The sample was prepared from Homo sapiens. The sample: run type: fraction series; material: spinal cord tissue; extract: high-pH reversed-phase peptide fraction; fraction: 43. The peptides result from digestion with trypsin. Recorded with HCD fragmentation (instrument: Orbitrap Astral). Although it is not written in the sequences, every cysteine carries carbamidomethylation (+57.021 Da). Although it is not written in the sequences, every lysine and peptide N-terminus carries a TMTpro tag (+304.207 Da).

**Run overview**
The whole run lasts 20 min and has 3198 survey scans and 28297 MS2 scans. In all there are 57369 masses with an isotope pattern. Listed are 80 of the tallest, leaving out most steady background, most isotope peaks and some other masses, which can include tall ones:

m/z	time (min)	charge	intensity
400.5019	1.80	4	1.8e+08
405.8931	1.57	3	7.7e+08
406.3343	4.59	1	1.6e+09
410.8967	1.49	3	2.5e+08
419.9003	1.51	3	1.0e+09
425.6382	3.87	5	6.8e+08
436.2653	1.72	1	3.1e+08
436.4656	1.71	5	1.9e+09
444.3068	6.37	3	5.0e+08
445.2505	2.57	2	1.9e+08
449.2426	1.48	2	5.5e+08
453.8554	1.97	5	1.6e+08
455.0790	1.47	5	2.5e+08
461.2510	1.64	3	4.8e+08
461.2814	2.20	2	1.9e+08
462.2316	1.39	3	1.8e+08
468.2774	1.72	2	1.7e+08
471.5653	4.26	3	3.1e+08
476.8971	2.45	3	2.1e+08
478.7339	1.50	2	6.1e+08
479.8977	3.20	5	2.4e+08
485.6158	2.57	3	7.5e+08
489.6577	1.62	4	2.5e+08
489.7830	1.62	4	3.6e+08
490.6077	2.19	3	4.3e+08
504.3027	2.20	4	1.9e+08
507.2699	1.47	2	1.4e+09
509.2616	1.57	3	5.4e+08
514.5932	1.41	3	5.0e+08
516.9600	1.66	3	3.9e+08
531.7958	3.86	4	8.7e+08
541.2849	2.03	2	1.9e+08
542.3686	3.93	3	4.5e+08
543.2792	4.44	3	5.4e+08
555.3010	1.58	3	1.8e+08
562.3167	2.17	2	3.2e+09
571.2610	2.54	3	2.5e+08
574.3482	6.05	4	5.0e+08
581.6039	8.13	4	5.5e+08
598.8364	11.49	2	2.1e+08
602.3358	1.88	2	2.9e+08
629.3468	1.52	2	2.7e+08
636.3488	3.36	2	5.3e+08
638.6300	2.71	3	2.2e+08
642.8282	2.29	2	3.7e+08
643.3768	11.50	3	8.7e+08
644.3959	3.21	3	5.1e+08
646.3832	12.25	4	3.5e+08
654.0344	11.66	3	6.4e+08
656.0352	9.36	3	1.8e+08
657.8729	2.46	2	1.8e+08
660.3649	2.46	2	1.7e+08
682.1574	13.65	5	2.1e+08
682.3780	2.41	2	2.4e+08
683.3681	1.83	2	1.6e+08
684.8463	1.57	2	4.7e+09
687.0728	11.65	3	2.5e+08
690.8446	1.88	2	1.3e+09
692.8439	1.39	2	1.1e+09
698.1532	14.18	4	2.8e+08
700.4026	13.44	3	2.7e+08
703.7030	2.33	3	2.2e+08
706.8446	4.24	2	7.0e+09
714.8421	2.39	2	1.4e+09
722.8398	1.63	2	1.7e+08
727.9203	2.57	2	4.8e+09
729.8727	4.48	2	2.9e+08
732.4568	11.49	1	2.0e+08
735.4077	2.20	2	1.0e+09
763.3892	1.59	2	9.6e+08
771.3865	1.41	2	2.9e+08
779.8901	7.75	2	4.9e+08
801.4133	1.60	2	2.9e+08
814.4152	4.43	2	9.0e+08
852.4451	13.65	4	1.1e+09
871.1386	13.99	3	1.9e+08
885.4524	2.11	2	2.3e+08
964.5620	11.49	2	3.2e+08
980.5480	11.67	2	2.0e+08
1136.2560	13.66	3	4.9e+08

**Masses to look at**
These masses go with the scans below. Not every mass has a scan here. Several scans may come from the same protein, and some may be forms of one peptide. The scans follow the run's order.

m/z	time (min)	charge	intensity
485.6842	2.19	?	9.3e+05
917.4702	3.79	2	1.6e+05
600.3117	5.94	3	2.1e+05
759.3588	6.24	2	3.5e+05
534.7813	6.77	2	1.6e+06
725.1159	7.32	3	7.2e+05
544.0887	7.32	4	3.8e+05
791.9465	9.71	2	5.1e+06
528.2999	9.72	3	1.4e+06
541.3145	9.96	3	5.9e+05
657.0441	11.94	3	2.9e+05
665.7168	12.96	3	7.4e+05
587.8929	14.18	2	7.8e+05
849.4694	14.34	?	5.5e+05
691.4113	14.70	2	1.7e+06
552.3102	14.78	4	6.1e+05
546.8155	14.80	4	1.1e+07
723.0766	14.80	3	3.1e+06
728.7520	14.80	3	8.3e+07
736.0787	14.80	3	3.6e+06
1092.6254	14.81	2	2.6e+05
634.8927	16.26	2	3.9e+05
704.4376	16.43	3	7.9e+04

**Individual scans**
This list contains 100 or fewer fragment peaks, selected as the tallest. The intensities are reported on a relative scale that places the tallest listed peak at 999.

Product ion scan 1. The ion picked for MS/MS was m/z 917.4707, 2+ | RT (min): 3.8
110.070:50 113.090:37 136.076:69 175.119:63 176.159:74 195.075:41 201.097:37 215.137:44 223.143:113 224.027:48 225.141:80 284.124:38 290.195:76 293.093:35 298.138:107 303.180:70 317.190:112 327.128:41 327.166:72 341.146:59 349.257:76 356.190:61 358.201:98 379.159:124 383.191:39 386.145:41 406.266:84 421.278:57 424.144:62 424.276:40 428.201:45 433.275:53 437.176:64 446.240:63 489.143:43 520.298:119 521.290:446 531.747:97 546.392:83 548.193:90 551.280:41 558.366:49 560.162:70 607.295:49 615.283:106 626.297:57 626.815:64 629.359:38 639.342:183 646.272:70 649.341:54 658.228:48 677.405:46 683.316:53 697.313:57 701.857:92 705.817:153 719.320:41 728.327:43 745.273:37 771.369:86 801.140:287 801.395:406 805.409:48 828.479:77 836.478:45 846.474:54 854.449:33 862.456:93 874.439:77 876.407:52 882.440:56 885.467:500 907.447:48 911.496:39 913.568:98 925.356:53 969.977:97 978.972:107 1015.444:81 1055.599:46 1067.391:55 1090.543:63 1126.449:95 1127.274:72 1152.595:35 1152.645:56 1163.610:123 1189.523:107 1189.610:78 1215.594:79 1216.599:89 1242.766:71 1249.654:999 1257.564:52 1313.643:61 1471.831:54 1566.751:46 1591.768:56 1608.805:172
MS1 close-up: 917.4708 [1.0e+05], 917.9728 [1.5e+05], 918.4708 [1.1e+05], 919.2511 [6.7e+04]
Peak annotations:
175.119  y1
317.190  y3
446.240  y4
1216.599  y11
1313.643  y12
406.266  b1
521.290  b2
828.479  b5
551.280  y10-H2O++
1152.595  y11-CH4SO
1249.654  y12-CH4SO
885.467  p-CH4SO++
Peptide candidates:
- TDPPIIEGNM(ox)EAAR - high, 90%

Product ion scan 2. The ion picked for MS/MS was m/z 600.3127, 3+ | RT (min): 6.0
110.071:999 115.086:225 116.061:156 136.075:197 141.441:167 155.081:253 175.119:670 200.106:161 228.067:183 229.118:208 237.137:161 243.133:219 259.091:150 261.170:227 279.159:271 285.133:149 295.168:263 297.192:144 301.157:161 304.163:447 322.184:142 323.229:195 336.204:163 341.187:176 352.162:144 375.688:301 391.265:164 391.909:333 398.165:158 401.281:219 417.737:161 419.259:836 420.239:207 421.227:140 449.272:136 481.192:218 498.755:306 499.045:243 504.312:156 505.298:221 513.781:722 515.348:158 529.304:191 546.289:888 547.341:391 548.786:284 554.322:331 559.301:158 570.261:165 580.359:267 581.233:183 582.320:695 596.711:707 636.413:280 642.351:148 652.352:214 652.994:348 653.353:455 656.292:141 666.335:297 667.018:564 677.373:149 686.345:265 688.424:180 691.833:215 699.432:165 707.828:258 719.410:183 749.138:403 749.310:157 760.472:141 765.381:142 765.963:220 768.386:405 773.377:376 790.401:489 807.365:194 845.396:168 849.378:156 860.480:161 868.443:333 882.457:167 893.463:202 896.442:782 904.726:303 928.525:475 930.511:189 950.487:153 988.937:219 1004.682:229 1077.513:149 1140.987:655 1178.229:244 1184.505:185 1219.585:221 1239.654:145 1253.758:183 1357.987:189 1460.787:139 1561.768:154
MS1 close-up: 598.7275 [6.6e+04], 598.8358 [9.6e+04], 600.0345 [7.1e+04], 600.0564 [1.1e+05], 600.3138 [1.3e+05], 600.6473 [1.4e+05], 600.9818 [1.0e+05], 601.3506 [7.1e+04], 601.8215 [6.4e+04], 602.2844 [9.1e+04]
Peak annotations:
175.119  y1
304.163  y2
546.289  y4
790.401  y6
419.259  b1
582.320  b2
653.353  b3
768.386  b4
896.442  b5
686.345  y5-NH3
773.377  y6-NH3
391.265  a1
554.322  a2
136.075  imm Y
Peptide candidates:
- NYADQISR(cit)LEER - high, 90%

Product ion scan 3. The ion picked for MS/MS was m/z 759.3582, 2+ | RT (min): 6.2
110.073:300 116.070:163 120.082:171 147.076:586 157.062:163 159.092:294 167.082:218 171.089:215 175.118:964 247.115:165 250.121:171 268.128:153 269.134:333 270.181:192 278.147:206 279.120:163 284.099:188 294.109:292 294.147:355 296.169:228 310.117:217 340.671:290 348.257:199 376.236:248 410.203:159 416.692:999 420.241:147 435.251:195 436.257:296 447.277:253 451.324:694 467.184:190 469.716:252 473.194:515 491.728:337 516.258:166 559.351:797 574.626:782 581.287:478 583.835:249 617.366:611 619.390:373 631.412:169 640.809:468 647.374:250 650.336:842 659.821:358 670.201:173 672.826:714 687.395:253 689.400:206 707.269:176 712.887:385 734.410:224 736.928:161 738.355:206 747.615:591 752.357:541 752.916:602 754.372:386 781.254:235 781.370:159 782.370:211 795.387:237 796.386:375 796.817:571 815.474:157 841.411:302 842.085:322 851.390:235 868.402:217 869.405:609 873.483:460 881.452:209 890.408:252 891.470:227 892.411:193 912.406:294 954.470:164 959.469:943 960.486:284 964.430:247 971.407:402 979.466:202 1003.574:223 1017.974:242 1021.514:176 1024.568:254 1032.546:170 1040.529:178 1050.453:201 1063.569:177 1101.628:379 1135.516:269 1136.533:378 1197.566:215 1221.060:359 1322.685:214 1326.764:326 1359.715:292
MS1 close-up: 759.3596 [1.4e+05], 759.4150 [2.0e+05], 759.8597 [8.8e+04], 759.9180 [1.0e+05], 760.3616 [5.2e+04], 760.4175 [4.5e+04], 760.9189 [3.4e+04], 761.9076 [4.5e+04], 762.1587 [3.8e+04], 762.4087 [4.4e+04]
Peak annotations:
147.076  y1
294.147  y2
420.241  b1
650.336  b3
781.370  b4
868.402  b5
1135.516  b8-H2O
120.082  imm F
Peptide candidates:
- DETMSPSTAFQ - low, 60%

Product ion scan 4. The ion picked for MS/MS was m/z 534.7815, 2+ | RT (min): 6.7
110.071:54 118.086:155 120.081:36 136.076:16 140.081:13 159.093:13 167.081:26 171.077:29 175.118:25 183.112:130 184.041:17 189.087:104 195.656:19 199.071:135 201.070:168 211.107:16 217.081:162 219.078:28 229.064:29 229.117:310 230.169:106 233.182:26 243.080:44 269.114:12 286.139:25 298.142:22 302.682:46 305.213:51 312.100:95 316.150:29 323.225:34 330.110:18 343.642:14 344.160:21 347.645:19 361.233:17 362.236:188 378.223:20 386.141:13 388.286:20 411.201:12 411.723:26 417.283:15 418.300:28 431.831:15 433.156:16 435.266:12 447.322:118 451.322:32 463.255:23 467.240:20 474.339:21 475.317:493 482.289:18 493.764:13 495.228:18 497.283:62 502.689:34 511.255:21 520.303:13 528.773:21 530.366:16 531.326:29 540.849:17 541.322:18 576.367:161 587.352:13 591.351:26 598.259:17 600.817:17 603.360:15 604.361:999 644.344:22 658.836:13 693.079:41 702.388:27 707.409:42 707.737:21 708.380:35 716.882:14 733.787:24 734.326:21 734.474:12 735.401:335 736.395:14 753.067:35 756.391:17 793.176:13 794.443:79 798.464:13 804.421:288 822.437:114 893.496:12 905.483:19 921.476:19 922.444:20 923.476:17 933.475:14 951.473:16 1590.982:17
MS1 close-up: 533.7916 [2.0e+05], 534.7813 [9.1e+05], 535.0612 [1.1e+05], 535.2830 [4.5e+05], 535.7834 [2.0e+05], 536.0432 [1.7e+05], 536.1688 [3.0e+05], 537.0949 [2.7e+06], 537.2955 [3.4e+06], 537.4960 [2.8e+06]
Peak annotations:
118.086  y1
362.236  b1
475.317  b2
604.361  b3
735.401  b4
822.437  b5
951.473  b6
229.117  y2-H2O
316.150  y3-H2O
804.421  b5-H2O
933.475  b6-H2O
447.322  a2
576.367  a3
707.409  a4
794.443  a5
923.476  a6
189.087  internal SE-CO
199.071  internal SE-H2O
201.070  internal MS-H2O
217.081  internal SE
219.078  internal MS
305.213  tag ion
Peptide candidates:
- GIEMSEV - very high, 98%

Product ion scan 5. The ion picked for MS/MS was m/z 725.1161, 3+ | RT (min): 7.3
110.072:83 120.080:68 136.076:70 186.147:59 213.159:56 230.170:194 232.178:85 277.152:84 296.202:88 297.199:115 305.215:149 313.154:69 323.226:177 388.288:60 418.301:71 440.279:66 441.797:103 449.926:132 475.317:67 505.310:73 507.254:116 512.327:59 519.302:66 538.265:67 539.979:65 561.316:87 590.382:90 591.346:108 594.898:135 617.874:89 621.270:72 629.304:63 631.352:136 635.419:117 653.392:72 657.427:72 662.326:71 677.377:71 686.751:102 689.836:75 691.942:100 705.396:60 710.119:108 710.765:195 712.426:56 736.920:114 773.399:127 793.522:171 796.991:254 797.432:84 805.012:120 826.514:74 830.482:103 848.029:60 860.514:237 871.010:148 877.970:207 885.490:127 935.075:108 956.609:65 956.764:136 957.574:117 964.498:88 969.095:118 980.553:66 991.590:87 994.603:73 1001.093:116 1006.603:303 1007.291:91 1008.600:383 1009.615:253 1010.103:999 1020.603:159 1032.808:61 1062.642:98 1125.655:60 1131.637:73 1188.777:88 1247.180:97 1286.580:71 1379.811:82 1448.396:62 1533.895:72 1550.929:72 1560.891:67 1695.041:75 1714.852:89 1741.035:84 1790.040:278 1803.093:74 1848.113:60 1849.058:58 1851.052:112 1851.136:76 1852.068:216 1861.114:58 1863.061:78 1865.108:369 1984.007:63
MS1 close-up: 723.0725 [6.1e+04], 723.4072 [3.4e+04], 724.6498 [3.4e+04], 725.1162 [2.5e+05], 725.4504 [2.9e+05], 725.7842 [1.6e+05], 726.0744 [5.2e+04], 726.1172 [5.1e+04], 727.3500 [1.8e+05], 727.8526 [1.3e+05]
Peak annotations:
860.514  y5
957.574  y6
1125.655  y8
796.991  y12++
793.522  b4
657.427  b9++
440.279  a1
136.076  imm Y
305.215  tag ion
Peptide candidates:
- YLIVVRPAPPPSQK - high, 90%

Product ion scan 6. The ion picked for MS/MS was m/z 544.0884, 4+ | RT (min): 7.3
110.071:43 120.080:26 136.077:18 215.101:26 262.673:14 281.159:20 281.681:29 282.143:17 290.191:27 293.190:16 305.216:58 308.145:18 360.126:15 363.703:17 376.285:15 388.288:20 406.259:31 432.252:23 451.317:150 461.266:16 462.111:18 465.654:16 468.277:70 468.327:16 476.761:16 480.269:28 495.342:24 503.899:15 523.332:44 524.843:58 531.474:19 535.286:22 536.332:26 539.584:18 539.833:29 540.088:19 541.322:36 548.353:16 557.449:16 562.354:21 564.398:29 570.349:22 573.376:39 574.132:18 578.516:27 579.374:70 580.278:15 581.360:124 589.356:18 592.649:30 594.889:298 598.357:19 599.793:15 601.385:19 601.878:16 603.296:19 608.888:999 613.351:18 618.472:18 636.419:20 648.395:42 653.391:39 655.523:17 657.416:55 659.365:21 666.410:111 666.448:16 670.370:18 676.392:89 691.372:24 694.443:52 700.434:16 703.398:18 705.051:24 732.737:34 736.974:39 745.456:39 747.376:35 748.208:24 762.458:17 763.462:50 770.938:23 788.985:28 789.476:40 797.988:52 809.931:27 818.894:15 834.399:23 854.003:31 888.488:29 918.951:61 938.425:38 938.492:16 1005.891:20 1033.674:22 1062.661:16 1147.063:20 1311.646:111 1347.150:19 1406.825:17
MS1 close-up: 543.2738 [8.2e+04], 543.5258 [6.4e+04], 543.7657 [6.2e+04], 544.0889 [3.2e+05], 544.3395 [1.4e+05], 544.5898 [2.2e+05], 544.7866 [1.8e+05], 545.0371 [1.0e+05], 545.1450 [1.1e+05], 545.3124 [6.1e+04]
Peak annotations:
451.317  y1
579.374  y2
290.191  y2++
666.410  y3
763.462  y4
468.277  b1
581.360  b2
694.443  b3
524.843  b6++
573.376  b7++
608.888  b8++
657.416  b9++
797.988  b12++
562.354  y2-NH3
281.681  y2-NH3++
648.395  y3-H2O
745.456  y4-H2O
788.985  b12-H2O++
789.476  b12-NH3++
666.448  a3
539.584  p-H2O++++
539.833  p-NH3++++
282.143  internal PPS
468.327  internal IVVR
136.077  imm Y
305.216  tag ion
540.088  p-NH3++++ isotope
Peptide candidates:
- YLIVVRPAPPPSQK - very high, 99%

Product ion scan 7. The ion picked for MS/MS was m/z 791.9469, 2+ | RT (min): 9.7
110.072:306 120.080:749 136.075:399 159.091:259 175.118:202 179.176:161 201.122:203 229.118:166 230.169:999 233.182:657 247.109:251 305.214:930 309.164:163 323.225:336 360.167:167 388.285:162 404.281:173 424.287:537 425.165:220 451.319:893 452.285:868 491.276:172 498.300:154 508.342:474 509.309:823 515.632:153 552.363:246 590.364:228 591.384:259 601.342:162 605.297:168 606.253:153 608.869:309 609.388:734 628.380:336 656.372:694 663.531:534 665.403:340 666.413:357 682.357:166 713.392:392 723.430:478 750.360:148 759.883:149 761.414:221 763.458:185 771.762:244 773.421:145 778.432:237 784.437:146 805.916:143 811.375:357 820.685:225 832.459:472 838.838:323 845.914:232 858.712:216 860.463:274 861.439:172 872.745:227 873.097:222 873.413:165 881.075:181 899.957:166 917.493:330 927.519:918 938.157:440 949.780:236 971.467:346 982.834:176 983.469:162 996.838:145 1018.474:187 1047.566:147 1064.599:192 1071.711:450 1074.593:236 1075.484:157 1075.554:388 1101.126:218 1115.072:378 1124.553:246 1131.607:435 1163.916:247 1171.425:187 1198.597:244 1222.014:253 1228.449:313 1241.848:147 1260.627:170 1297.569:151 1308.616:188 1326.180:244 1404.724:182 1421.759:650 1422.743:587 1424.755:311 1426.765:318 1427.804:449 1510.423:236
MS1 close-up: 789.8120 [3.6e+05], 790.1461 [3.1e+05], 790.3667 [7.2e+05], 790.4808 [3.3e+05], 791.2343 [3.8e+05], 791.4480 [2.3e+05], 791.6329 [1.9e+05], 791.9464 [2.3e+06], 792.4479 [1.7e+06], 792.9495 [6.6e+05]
Peak annotations:
451.319  y1
508.342  y2
609.388  y3
666.413  y4
723.430  y5
927.519  y7
1074.593  y8
1131.607  y9
452.285  b1
509.309  b2
656.372  b3
713.392  b4
860.463  b5
917.493  b6
1075.554  b8
591.384  y3-H2O
424.287  a1
628.380  a3
1047.566  a8
120.080  imm F
305.214  tag ion
Peptide candidates:
- FGFGFGGTGK - very high, 99%

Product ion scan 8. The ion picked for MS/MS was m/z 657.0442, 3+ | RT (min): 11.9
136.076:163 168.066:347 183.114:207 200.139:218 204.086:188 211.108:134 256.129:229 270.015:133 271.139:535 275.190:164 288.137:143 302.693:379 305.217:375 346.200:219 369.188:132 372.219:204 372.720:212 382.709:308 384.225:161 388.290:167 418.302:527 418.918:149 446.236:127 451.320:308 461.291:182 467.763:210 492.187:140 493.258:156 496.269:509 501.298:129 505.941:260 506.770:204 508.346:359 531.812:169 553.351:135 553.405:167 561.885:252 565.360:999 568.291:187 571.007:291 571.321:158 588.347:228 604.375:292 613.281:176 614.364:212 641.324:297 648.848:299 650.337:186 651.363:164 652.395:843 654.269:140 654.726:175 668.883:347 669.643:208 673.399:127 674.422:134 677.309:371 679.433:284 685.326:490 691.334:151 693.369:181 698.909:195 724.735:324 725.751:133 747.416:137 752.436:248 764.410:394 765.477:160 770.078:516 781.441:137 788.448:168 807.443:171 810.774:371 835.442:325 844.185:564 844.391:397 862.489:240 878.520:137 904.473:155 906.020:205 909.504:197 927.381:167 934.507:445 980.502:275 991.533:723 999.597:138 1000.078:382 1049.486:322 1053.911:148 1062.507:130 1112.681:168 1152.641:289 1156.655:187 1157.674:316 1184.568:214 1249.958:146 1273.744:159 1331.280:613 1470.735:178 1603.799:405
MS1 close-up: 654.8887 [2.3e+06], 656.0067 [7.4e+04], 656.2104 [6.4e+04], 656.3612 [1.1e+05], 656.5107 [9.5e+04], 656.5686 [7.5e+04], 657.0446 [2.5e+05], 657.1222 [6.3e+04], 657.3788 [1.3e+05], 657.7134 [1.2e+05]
Peak annotations:
451.320  y1
508.346  y2
565.360  y3
652.395  y4
765.477  y5
418.302  b1
604.375  b2
764.410  b3
835.442  b4
934.507  b5
991.533  b6
862.489  y6-NH3
651.363  p-NH3+++
271.139  internal GVN
384.225  internal GVNL
Peptide candidates:
- LWCAVGVNLSGGK - very high, 99%

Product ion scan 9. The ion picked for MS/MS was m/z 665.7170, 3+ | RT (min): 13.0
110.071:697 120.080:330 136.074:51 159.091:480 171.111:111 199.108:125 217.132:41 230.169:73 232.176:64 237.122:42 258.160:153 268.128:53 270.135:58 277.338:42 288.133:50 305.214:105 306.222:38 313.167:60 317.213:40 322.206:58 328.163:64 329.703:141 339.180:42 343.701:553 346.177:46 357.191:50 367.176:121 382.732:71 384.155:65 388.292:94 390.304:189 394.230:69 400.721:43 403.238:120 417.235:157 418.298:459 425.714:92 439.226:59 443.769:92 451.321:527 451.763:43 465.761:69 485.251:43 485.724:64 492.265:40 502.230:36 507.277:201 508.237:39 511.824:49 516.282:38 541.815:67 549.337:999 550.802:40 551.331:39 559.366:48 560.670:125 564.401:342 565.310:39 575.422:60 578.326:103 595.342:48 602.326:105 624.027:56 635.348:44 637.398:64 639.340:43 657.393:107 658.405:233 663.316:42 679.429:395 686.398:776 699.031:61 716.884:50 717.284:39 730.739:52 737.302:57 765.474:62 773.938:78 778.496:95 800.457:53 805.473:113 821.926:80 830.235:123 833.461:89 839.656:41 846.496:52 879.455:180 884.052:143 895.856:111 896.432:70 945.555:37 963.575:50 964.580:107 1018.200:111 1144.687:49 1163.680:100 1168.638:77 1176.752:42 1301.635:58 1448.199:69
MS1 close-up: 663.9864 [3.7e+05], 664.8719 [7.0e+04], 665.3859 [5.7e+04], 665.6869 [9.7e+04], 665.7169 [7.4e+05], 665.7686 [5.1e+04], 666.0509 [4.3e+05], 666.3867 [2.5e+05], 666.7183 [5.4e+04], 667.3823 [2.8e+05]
Peak annotations:
451.321  y1
564.401  y2
679.429  y3
778.496  y4
964.580  y5
418.298  b1
549.337  b2
686.398  b3
343.701  b3++
833.461  b4
417.235  b4++
465.761  b5++
516.282  b6++
507.277  b6-H2O++
390.304  a1
658.405  a3
805.473  a4
171.111  internal PT-CO
199.108  internal PT
288.133  internal TW
328.163  internal FPT-H2O
346.177  internal FPT
502.230  internal TWVD
110.071  imm H
120.080  imm F
159.091  imm W
305.214  tag ion
Peptide candidates:
- IMHFPTWVDLK - very high, 99%

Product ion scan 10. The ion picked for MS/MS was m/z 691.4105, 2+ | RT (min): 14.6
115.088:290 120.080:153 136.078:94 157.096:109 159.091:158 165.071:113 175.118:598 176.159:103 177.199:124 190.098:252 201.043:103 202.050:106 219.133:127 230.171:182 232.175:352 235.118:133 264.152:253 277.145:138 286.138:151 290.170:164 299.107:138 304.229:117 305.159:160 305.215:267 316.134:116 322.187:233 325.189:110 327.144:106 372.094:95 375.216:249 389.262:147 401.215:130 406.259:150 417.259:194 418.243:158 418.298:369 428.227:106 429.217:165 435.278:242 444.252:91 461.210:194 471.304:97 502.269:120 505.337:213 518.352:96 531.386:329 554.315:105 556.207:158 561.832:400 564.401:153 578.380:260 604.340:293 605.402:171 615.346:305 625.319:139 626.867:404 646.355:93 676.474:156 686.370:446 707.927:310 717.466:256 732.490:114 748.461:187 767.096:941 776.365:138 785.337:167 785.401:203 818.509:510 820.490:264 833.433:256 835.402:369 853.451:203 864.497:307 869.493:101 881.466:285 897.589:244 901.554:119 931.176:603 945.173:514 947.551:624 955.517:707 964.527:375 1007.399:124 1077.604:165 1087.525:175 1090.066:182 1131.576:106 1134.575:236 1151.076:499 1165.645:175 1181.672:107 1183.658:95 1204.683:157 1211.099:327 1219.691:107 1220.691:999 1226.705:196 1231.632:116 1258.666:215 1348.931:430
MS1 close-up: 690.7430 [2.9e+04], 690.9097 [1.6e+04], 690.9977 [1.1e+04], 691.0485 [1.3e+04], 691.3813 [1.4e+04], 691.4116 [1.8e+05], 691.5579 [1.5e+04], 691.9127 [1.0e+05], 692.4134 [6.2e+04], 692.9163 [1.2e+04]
Peak annotations:
175.118  y1
322.187  y2
435.278  y3
964.527  y7
418.298  b1
531.386  b2
717.466  b3
818.509  b4
947.551  b5
305.159  y2-NH3
417.259  y3-H2O
418.243  y3-NH3
833.433  y6-H2O
120.080  imm F
159.091  imm W
305.215  tag ion
Peptide candidates:
- LLWTELFR - very high, 99%

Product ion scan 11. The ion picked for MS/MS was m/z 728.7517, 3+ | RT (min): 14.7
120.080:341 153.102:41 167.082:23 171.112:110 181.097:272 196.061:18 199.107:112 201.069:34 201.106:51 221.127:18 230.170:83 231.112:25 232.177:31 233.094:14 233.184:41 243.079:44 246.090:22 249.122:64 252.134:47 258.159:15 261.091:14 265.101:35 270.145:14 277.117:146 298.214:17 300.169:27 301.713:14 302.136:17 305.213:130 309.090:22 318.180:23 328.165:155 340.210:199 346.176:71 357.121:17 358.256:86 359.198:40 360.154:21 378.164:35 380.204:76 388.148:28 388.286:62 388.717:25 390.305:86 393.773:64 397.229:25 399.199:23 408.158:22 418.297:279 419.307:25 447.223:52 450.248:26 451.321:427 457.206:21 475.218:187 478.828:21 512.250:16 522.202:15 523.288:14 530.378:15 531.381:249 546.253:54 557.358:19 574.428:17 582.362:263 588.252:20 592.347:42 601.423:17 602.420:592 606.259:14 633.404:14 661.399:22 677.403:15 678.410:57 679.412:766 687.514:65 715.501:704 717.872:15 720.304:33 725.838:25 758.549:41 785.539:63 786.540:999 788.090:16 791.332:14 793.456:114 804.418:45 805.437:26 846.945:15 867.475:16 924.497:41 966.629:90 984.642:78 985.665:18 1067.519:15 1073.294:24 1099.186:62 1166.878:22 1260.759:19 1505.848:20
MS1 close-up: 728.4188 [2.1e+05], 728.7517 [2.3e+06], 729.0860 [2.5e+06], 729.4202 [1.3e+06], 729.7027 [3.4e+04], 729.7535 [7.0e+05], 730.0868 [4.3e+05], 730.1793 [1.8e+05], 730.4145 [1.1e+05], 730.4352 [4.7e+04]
Peak annotations:
451.321  y1
582.362  y2
679.412  y3
340.210  y3++
793.456  y4
397.229  y4++
924.497  y5
418.297  b1
531.381  b2
602.420  b3
715.501  b4
786.540  b5
984.642  b7
1260.759  b9
1505.848  b11
661.399  y3-H2O
388.717  y4-NH3++
966.629  b7-H2O
390.305  a1
574.428  a3
758.549  a5
171.112  internal PT-CO
181.097  internal PT-H2O
199.107  internal PT
221.127  internal TF-CO
231.112  internal TF-H2O
233.094  internal EM-CO
243.079  internal EM-H2O
246.090  internal MN
249.122  internal TF
252.134  internal APT-H2O
261.091  internal EM
270.145  internal APT
277.117  internal FE
298.214  internal LAL
328.165  internal PTF-H2O
346.176  internal PTF
360.154  internal TFE-H2O
378.164  internal TFE
408.158  internal FEM
475.218  internal PTFE
522.202  internal FEMN
606.259  internal PTFEM
720.304  internal PTFEMN
120.080  imm F
305.213  tag ion
Peptide candidates:
- ILALAPTFEMNPMK - very high, 99%

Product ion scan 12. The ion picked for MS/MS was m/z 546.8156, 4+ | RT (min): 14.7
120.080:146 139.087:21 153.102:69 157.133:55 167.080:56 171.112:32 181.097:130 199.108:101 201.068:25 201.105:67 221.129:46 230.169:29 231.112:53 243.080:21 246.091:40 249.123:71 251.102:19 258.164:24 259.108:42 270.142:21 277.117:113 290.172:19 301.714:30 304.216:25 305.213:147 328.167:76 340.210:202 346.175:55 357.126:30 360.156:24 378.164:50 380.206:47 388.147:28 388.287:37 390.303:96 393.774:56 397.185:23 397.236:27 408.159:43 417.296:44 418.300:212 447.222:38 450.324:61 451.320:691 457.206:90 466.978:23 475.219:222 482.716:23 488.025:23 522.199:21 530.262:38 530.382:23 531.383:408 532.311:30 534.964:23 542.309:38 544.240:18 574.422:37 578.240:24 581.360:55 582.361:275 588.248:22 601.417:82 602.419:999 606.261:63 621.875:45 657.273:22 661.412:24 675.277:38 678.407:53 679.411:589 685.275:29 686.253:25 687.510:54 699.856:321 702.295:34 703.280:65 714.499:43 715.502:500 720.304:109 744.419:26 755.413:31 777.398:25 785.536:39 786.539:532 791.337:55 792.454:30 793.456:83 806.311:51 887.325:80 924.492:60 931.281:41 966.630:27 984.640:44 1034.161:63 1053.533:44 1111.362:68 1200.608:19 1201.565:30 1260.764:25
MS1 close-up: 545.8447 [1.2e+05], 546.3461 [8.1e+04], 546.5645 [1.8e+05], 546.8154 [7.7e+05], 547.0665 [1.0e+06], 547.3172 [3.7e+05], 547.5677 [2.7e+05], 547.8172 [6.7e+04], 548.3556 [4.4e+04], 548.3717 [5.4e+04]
The same neutral mass as scan 11, at another charge and at about the same time. The peaks in common include scan 11's b5, b7, y1, y2, y3, y3++, y4 and y5.
Peak annotations:
451.320  y1
582.361  y2
679.411  y3
340.210  y3++
793.456  y4
924.492  y5
1053.533  y6
1200.608  y7
699.856  y9++
418.300  b1
531.383  b2
602.419  b3
715.502  b4
786.539  b5
984.640  b7
966.630  b7-H2O
390.303  a1
574.422  a3
687.510  a4
542.309  p-H2O++++
171.112  internal PT-CO
181.097  internal PT-H2O
199.108  internal PT
221.129  internal TF-CO
231.112  internal TF-H2O
246.091  internal MN
249.123  internal TF
259.108  internal FE-H2O
270.142  internal APT
277.117  internal FE
328.167  internal PTF-H2O
346.175  internal PTF
360.156  internal TFE-H2O
378.164  internal TFE
408.159  internal FEM
475.219  internal PTFE
522.199  internal FEMN
606.261  internal PTFEM
720.304  internal PTFEMN
120.080  imm F
305.213  tag ion
Peptide candidates:
- ILALAPTFEMNPMK - very high, 99%

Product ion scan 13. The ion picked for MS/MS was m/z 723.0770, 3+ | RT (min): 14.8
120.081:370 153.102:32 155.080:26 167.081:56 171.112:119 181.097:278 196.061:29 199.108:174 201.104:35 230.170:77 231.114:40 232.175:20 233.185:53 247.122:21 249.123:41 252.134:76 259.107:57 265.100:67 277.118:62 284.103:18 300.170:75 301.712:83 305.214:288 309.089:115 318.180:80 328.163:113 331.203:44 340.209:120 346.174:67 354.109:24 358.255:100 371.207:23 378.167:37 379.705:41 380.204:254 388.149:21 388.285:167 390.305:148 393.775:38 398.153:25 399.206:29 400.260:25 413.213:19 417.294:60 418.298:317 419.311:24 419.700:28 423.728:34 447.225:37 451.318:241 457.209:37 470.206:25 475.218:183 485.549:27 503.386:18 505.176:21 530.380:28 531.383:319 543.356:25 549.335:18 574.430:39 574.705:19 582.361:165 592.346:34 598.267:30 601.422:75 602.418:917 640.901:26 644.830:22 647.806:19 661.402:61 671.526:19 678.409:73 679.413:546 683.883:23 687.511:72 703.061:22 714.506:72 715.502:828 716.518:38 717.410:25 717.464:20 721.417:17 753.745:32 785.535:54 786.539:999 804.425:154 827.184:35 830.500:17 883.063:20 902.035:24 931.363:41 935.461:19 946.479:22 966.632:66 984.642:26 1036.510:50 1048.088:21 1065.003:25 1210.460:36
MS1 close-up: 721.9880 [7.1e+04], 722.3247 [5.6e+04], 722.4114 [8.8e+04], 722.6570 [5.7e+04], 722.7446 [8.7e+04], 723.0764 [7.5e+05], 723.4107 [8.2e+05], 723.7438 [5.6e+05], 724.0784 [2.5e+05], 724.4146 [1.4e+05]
Compared with scan 11, this peptide measures about 17.02 Da lighter. The peaks in common include that scan's b3, b4, b5, b7, y1, y2, y3 and y3++.
Peak annotations:
451.318  y1
582.361  y2
679.413  y3
340.209  y3++
1036.510  y6
418.298  b1
531.383  b2
602.418  b3
715.502  b4
786.539  b5
984.642  b7
661.402  y3-H2O
380.204  y4-NH3++
966.632  b7-H2O
390.305  a1
503.386  a2
687.511  a4
171.112  internal PT-CO
181.097  internal PT-H2O
199.108  internal PT
231.114  internal TF-H2O
249.123  internal TF
259.107  internal FE-H2O
277.118  internal FE
328.163  internal PTF-H2O
346.174  internal PTF
378.167  internal TFE
475.218  internal PTFE
505.176  internal FEMN(-nh3)
120.081  imm F
305.214  tag ion
Peptide candidates:
- ILALAPTFEMN(-nh3)PMK - moderate, 70%

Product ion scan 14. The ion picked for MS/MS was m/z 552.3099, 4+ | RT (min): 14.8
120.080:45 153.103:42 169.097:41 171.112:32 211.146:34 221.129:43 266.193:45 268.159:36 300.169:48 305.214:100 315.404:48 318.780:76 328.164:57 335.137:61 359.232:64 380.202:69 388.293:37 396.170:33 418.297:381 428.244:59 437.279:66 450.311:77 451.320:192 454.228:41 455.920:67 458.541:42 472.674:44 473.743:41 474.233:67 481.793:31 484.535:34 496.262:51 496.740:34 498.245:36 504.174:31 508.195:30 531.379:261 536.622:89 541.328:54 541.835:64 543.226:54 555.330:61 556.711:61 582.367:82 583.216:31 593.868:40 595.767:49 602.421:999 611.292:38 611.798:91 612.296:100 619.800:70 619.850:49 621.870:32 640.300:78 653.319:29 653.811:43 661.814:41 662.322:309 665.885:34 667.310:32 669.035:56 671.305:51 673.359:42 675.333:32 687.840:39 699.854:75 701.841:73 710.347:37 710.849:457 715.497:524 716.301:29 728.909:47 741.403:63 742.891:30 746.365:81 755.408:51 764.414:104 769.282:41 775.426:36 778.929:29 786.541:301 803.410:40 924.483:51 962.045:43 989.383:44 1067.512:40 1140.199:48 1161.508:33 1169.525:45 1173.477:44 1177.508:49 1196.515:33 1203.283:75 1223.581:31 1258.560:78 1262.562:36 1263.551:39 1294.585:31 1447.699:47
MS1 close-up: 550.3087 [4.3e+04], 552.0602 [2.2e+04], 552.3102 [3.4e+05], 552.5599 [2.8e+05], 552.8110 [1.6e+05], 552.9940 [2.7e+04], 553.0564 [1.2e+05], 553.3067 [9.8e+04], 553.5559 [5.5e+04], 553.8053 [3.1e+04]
Compared with scan 12, the neutral mass is about 21.98 Da heavier. The peaks in common include that scan's b1, b2, b3, b4, b5, y1, y2 and y5. Moved by the same mass, divided by the ion's charge: that scan's y9++ to 710.849.
Peak annotations:
451.320  y1
582.367  y2
924.483  y5
611.798  y7++
662.322  y8++
710.849  y9++
746.365  y10++
418.297  b1
531.379  b2
602.421  b3
715.497  b4
786.541  b5
653.319  y8-H2O++
653.811  y8-NH3++
701.841  y9-H2O++
169.097  internal AP
120.080  imm F
305.214  tag ion
612.296  y7++ isotope
Peptide candidates:
- ILALAPTFEMNPMK + a sodium ion in place of a proton (+21.982 Da) (site open) - high, 90%

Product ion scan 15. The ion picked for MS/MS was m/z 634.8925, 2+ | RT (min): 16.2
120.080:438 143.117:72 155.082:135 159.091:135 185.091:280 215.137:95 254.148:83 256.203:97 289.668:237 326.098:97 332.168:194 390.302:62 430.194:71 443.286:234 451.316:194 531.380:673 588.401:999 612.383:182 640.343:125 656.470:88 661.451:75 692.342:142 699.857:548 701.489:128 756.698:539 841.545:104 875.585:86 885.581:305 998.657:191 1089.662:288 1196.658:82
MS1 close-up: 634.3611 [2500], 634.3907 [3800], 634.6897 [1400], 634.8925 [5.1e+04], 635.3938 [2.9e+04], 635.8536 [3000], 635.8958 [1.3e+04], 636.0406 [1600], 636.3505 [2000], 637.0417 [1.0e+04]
Peak annotations: -
Peptide candidates: no confident match

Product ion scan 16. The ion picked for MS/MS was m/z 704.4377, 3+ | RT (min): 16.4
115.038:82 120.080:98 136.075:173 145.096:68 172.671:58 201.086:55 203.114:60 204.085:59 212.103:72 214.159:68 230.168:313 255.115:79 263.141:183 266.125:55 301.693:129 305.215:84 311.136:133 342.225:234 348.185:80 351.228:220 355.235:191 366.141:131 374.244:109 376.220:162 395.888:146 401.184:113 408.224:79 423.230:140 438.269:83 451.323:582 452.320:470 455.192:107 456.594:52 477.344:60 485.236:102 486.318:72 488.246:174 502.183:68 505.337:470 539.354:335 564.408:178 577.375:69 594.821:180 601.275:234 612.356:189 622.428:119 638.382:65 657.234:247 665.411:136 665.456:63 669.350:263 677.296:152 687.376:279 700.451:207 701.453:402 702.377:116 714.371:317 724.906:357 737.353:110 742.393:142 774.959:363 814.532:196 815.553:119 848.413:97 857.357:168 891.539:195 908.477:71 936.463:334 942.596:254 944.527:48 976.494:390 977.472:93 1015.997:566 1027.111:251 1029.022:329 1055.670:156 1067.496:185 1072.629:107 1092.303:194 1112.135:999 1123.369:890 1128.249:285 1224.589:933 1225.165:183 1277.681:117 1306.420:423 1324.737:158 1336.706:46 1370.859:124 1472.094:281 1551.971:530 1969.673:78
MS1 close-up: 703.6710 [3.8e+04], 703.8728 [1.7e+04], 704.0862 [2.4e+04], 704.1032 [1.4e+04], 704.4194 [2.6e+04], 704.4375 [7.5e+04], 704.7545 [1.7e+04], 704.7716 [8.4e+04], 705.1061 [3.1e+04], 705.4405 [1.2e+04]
Peak annotations:
451.323  y1
564.408  y2
665.456  y3
505.337  b2
701.453  b4
814.532  b5
942.596  b6
1055.670  b7
477.344  a2
136.075  imm Y
305.215  tag ion
Peptide candidates:
- SIPVIQIVYETLK - high, 90%

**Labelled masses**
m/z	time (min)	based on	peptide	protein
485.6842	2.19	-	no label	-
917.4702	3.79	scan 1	TDPPIIEGNM(ox)EAAR	CNTN1
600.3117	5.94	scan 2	NYADQISR(cit)LEER	SPAG9 (or a close relative)
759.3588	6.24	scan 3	DETMSPSTAFQ (uncertain)	CNTN1, if the peptide is right
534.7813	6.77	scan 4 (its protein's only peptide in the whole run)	GIEMSEV	DLD (or a close relative) (rests on one peptide)
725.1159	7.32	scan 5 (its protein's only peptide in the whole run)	YLIVVRPAPPPSQK	ABI3BP (rests on one peptide)
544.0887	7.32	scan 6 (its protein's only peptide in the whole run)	YLIVVRPAPPPSQK	ABI3BP (rests on one peptide)
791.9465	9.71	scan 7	FGFGFGGTGK	DDX1
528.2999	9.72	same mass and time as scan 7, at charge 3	FGFGFGGTGK	DDX1
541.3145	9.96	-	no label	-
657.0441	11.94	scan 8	LWCAVGVNLSGGK	SPAG9
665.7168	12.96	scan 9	IMHFPTWVDLK	DDX1
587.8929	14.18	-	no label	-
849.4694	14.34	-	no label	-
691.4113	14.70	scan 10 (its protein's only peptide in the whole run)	LLWTELFR	NDUFS8 (rests on one peptide)
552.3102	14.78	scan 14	ILALAPTFEMNPMK with a sodium ion in place of a proton (+21.982 Da) (unlocalised)	CNTN1
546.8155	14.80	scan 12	ILALAPTFEMNPMK	CNTN1
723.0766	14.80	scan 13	ILALAPTFEMN(-nh3)PMK (uncertain)	CNTN1, if the peptide is right
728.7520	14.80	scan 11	ILALAPTFEMNPMK	CNTN1
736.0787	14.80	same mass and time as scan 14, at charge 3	ILALAPTFEMNPMK, carrying a sodium ion in place of a proton (+21.982 Da) at an undetermined site	CNTN1
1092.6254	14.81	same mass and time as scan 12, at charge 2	ILALAPTFEMNPMK	CNTN1
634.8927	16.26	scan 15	no label	-
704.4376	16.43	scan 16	SIPVIQIVYETLK	DDX1

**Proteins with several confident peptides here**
- Scans 1, 11, 12 and 14: 2 peptides of Contactin-1 (CNTN1, Q12860). These scans cover residues 408-421 and 654-667 of its 1018 residues. Scans 3 and 13 may belong here too.
- Scans 2 and 8: 2 peptides of C-Jun-amino-terminal kinase-interacting protein 4 (SPAG9, O60271). These scans cover residues 137-148 and 687-699 of its 1321 residues. 1 of the peptides could also come from a close relative.
- Scans 7, 9 and 16: 3 peptides of ATP-dependent RNA helicase DDX1 (DDX1, Q92499). These scans cover residues 57-69, 163-172 and 422-432 of its 740 residues.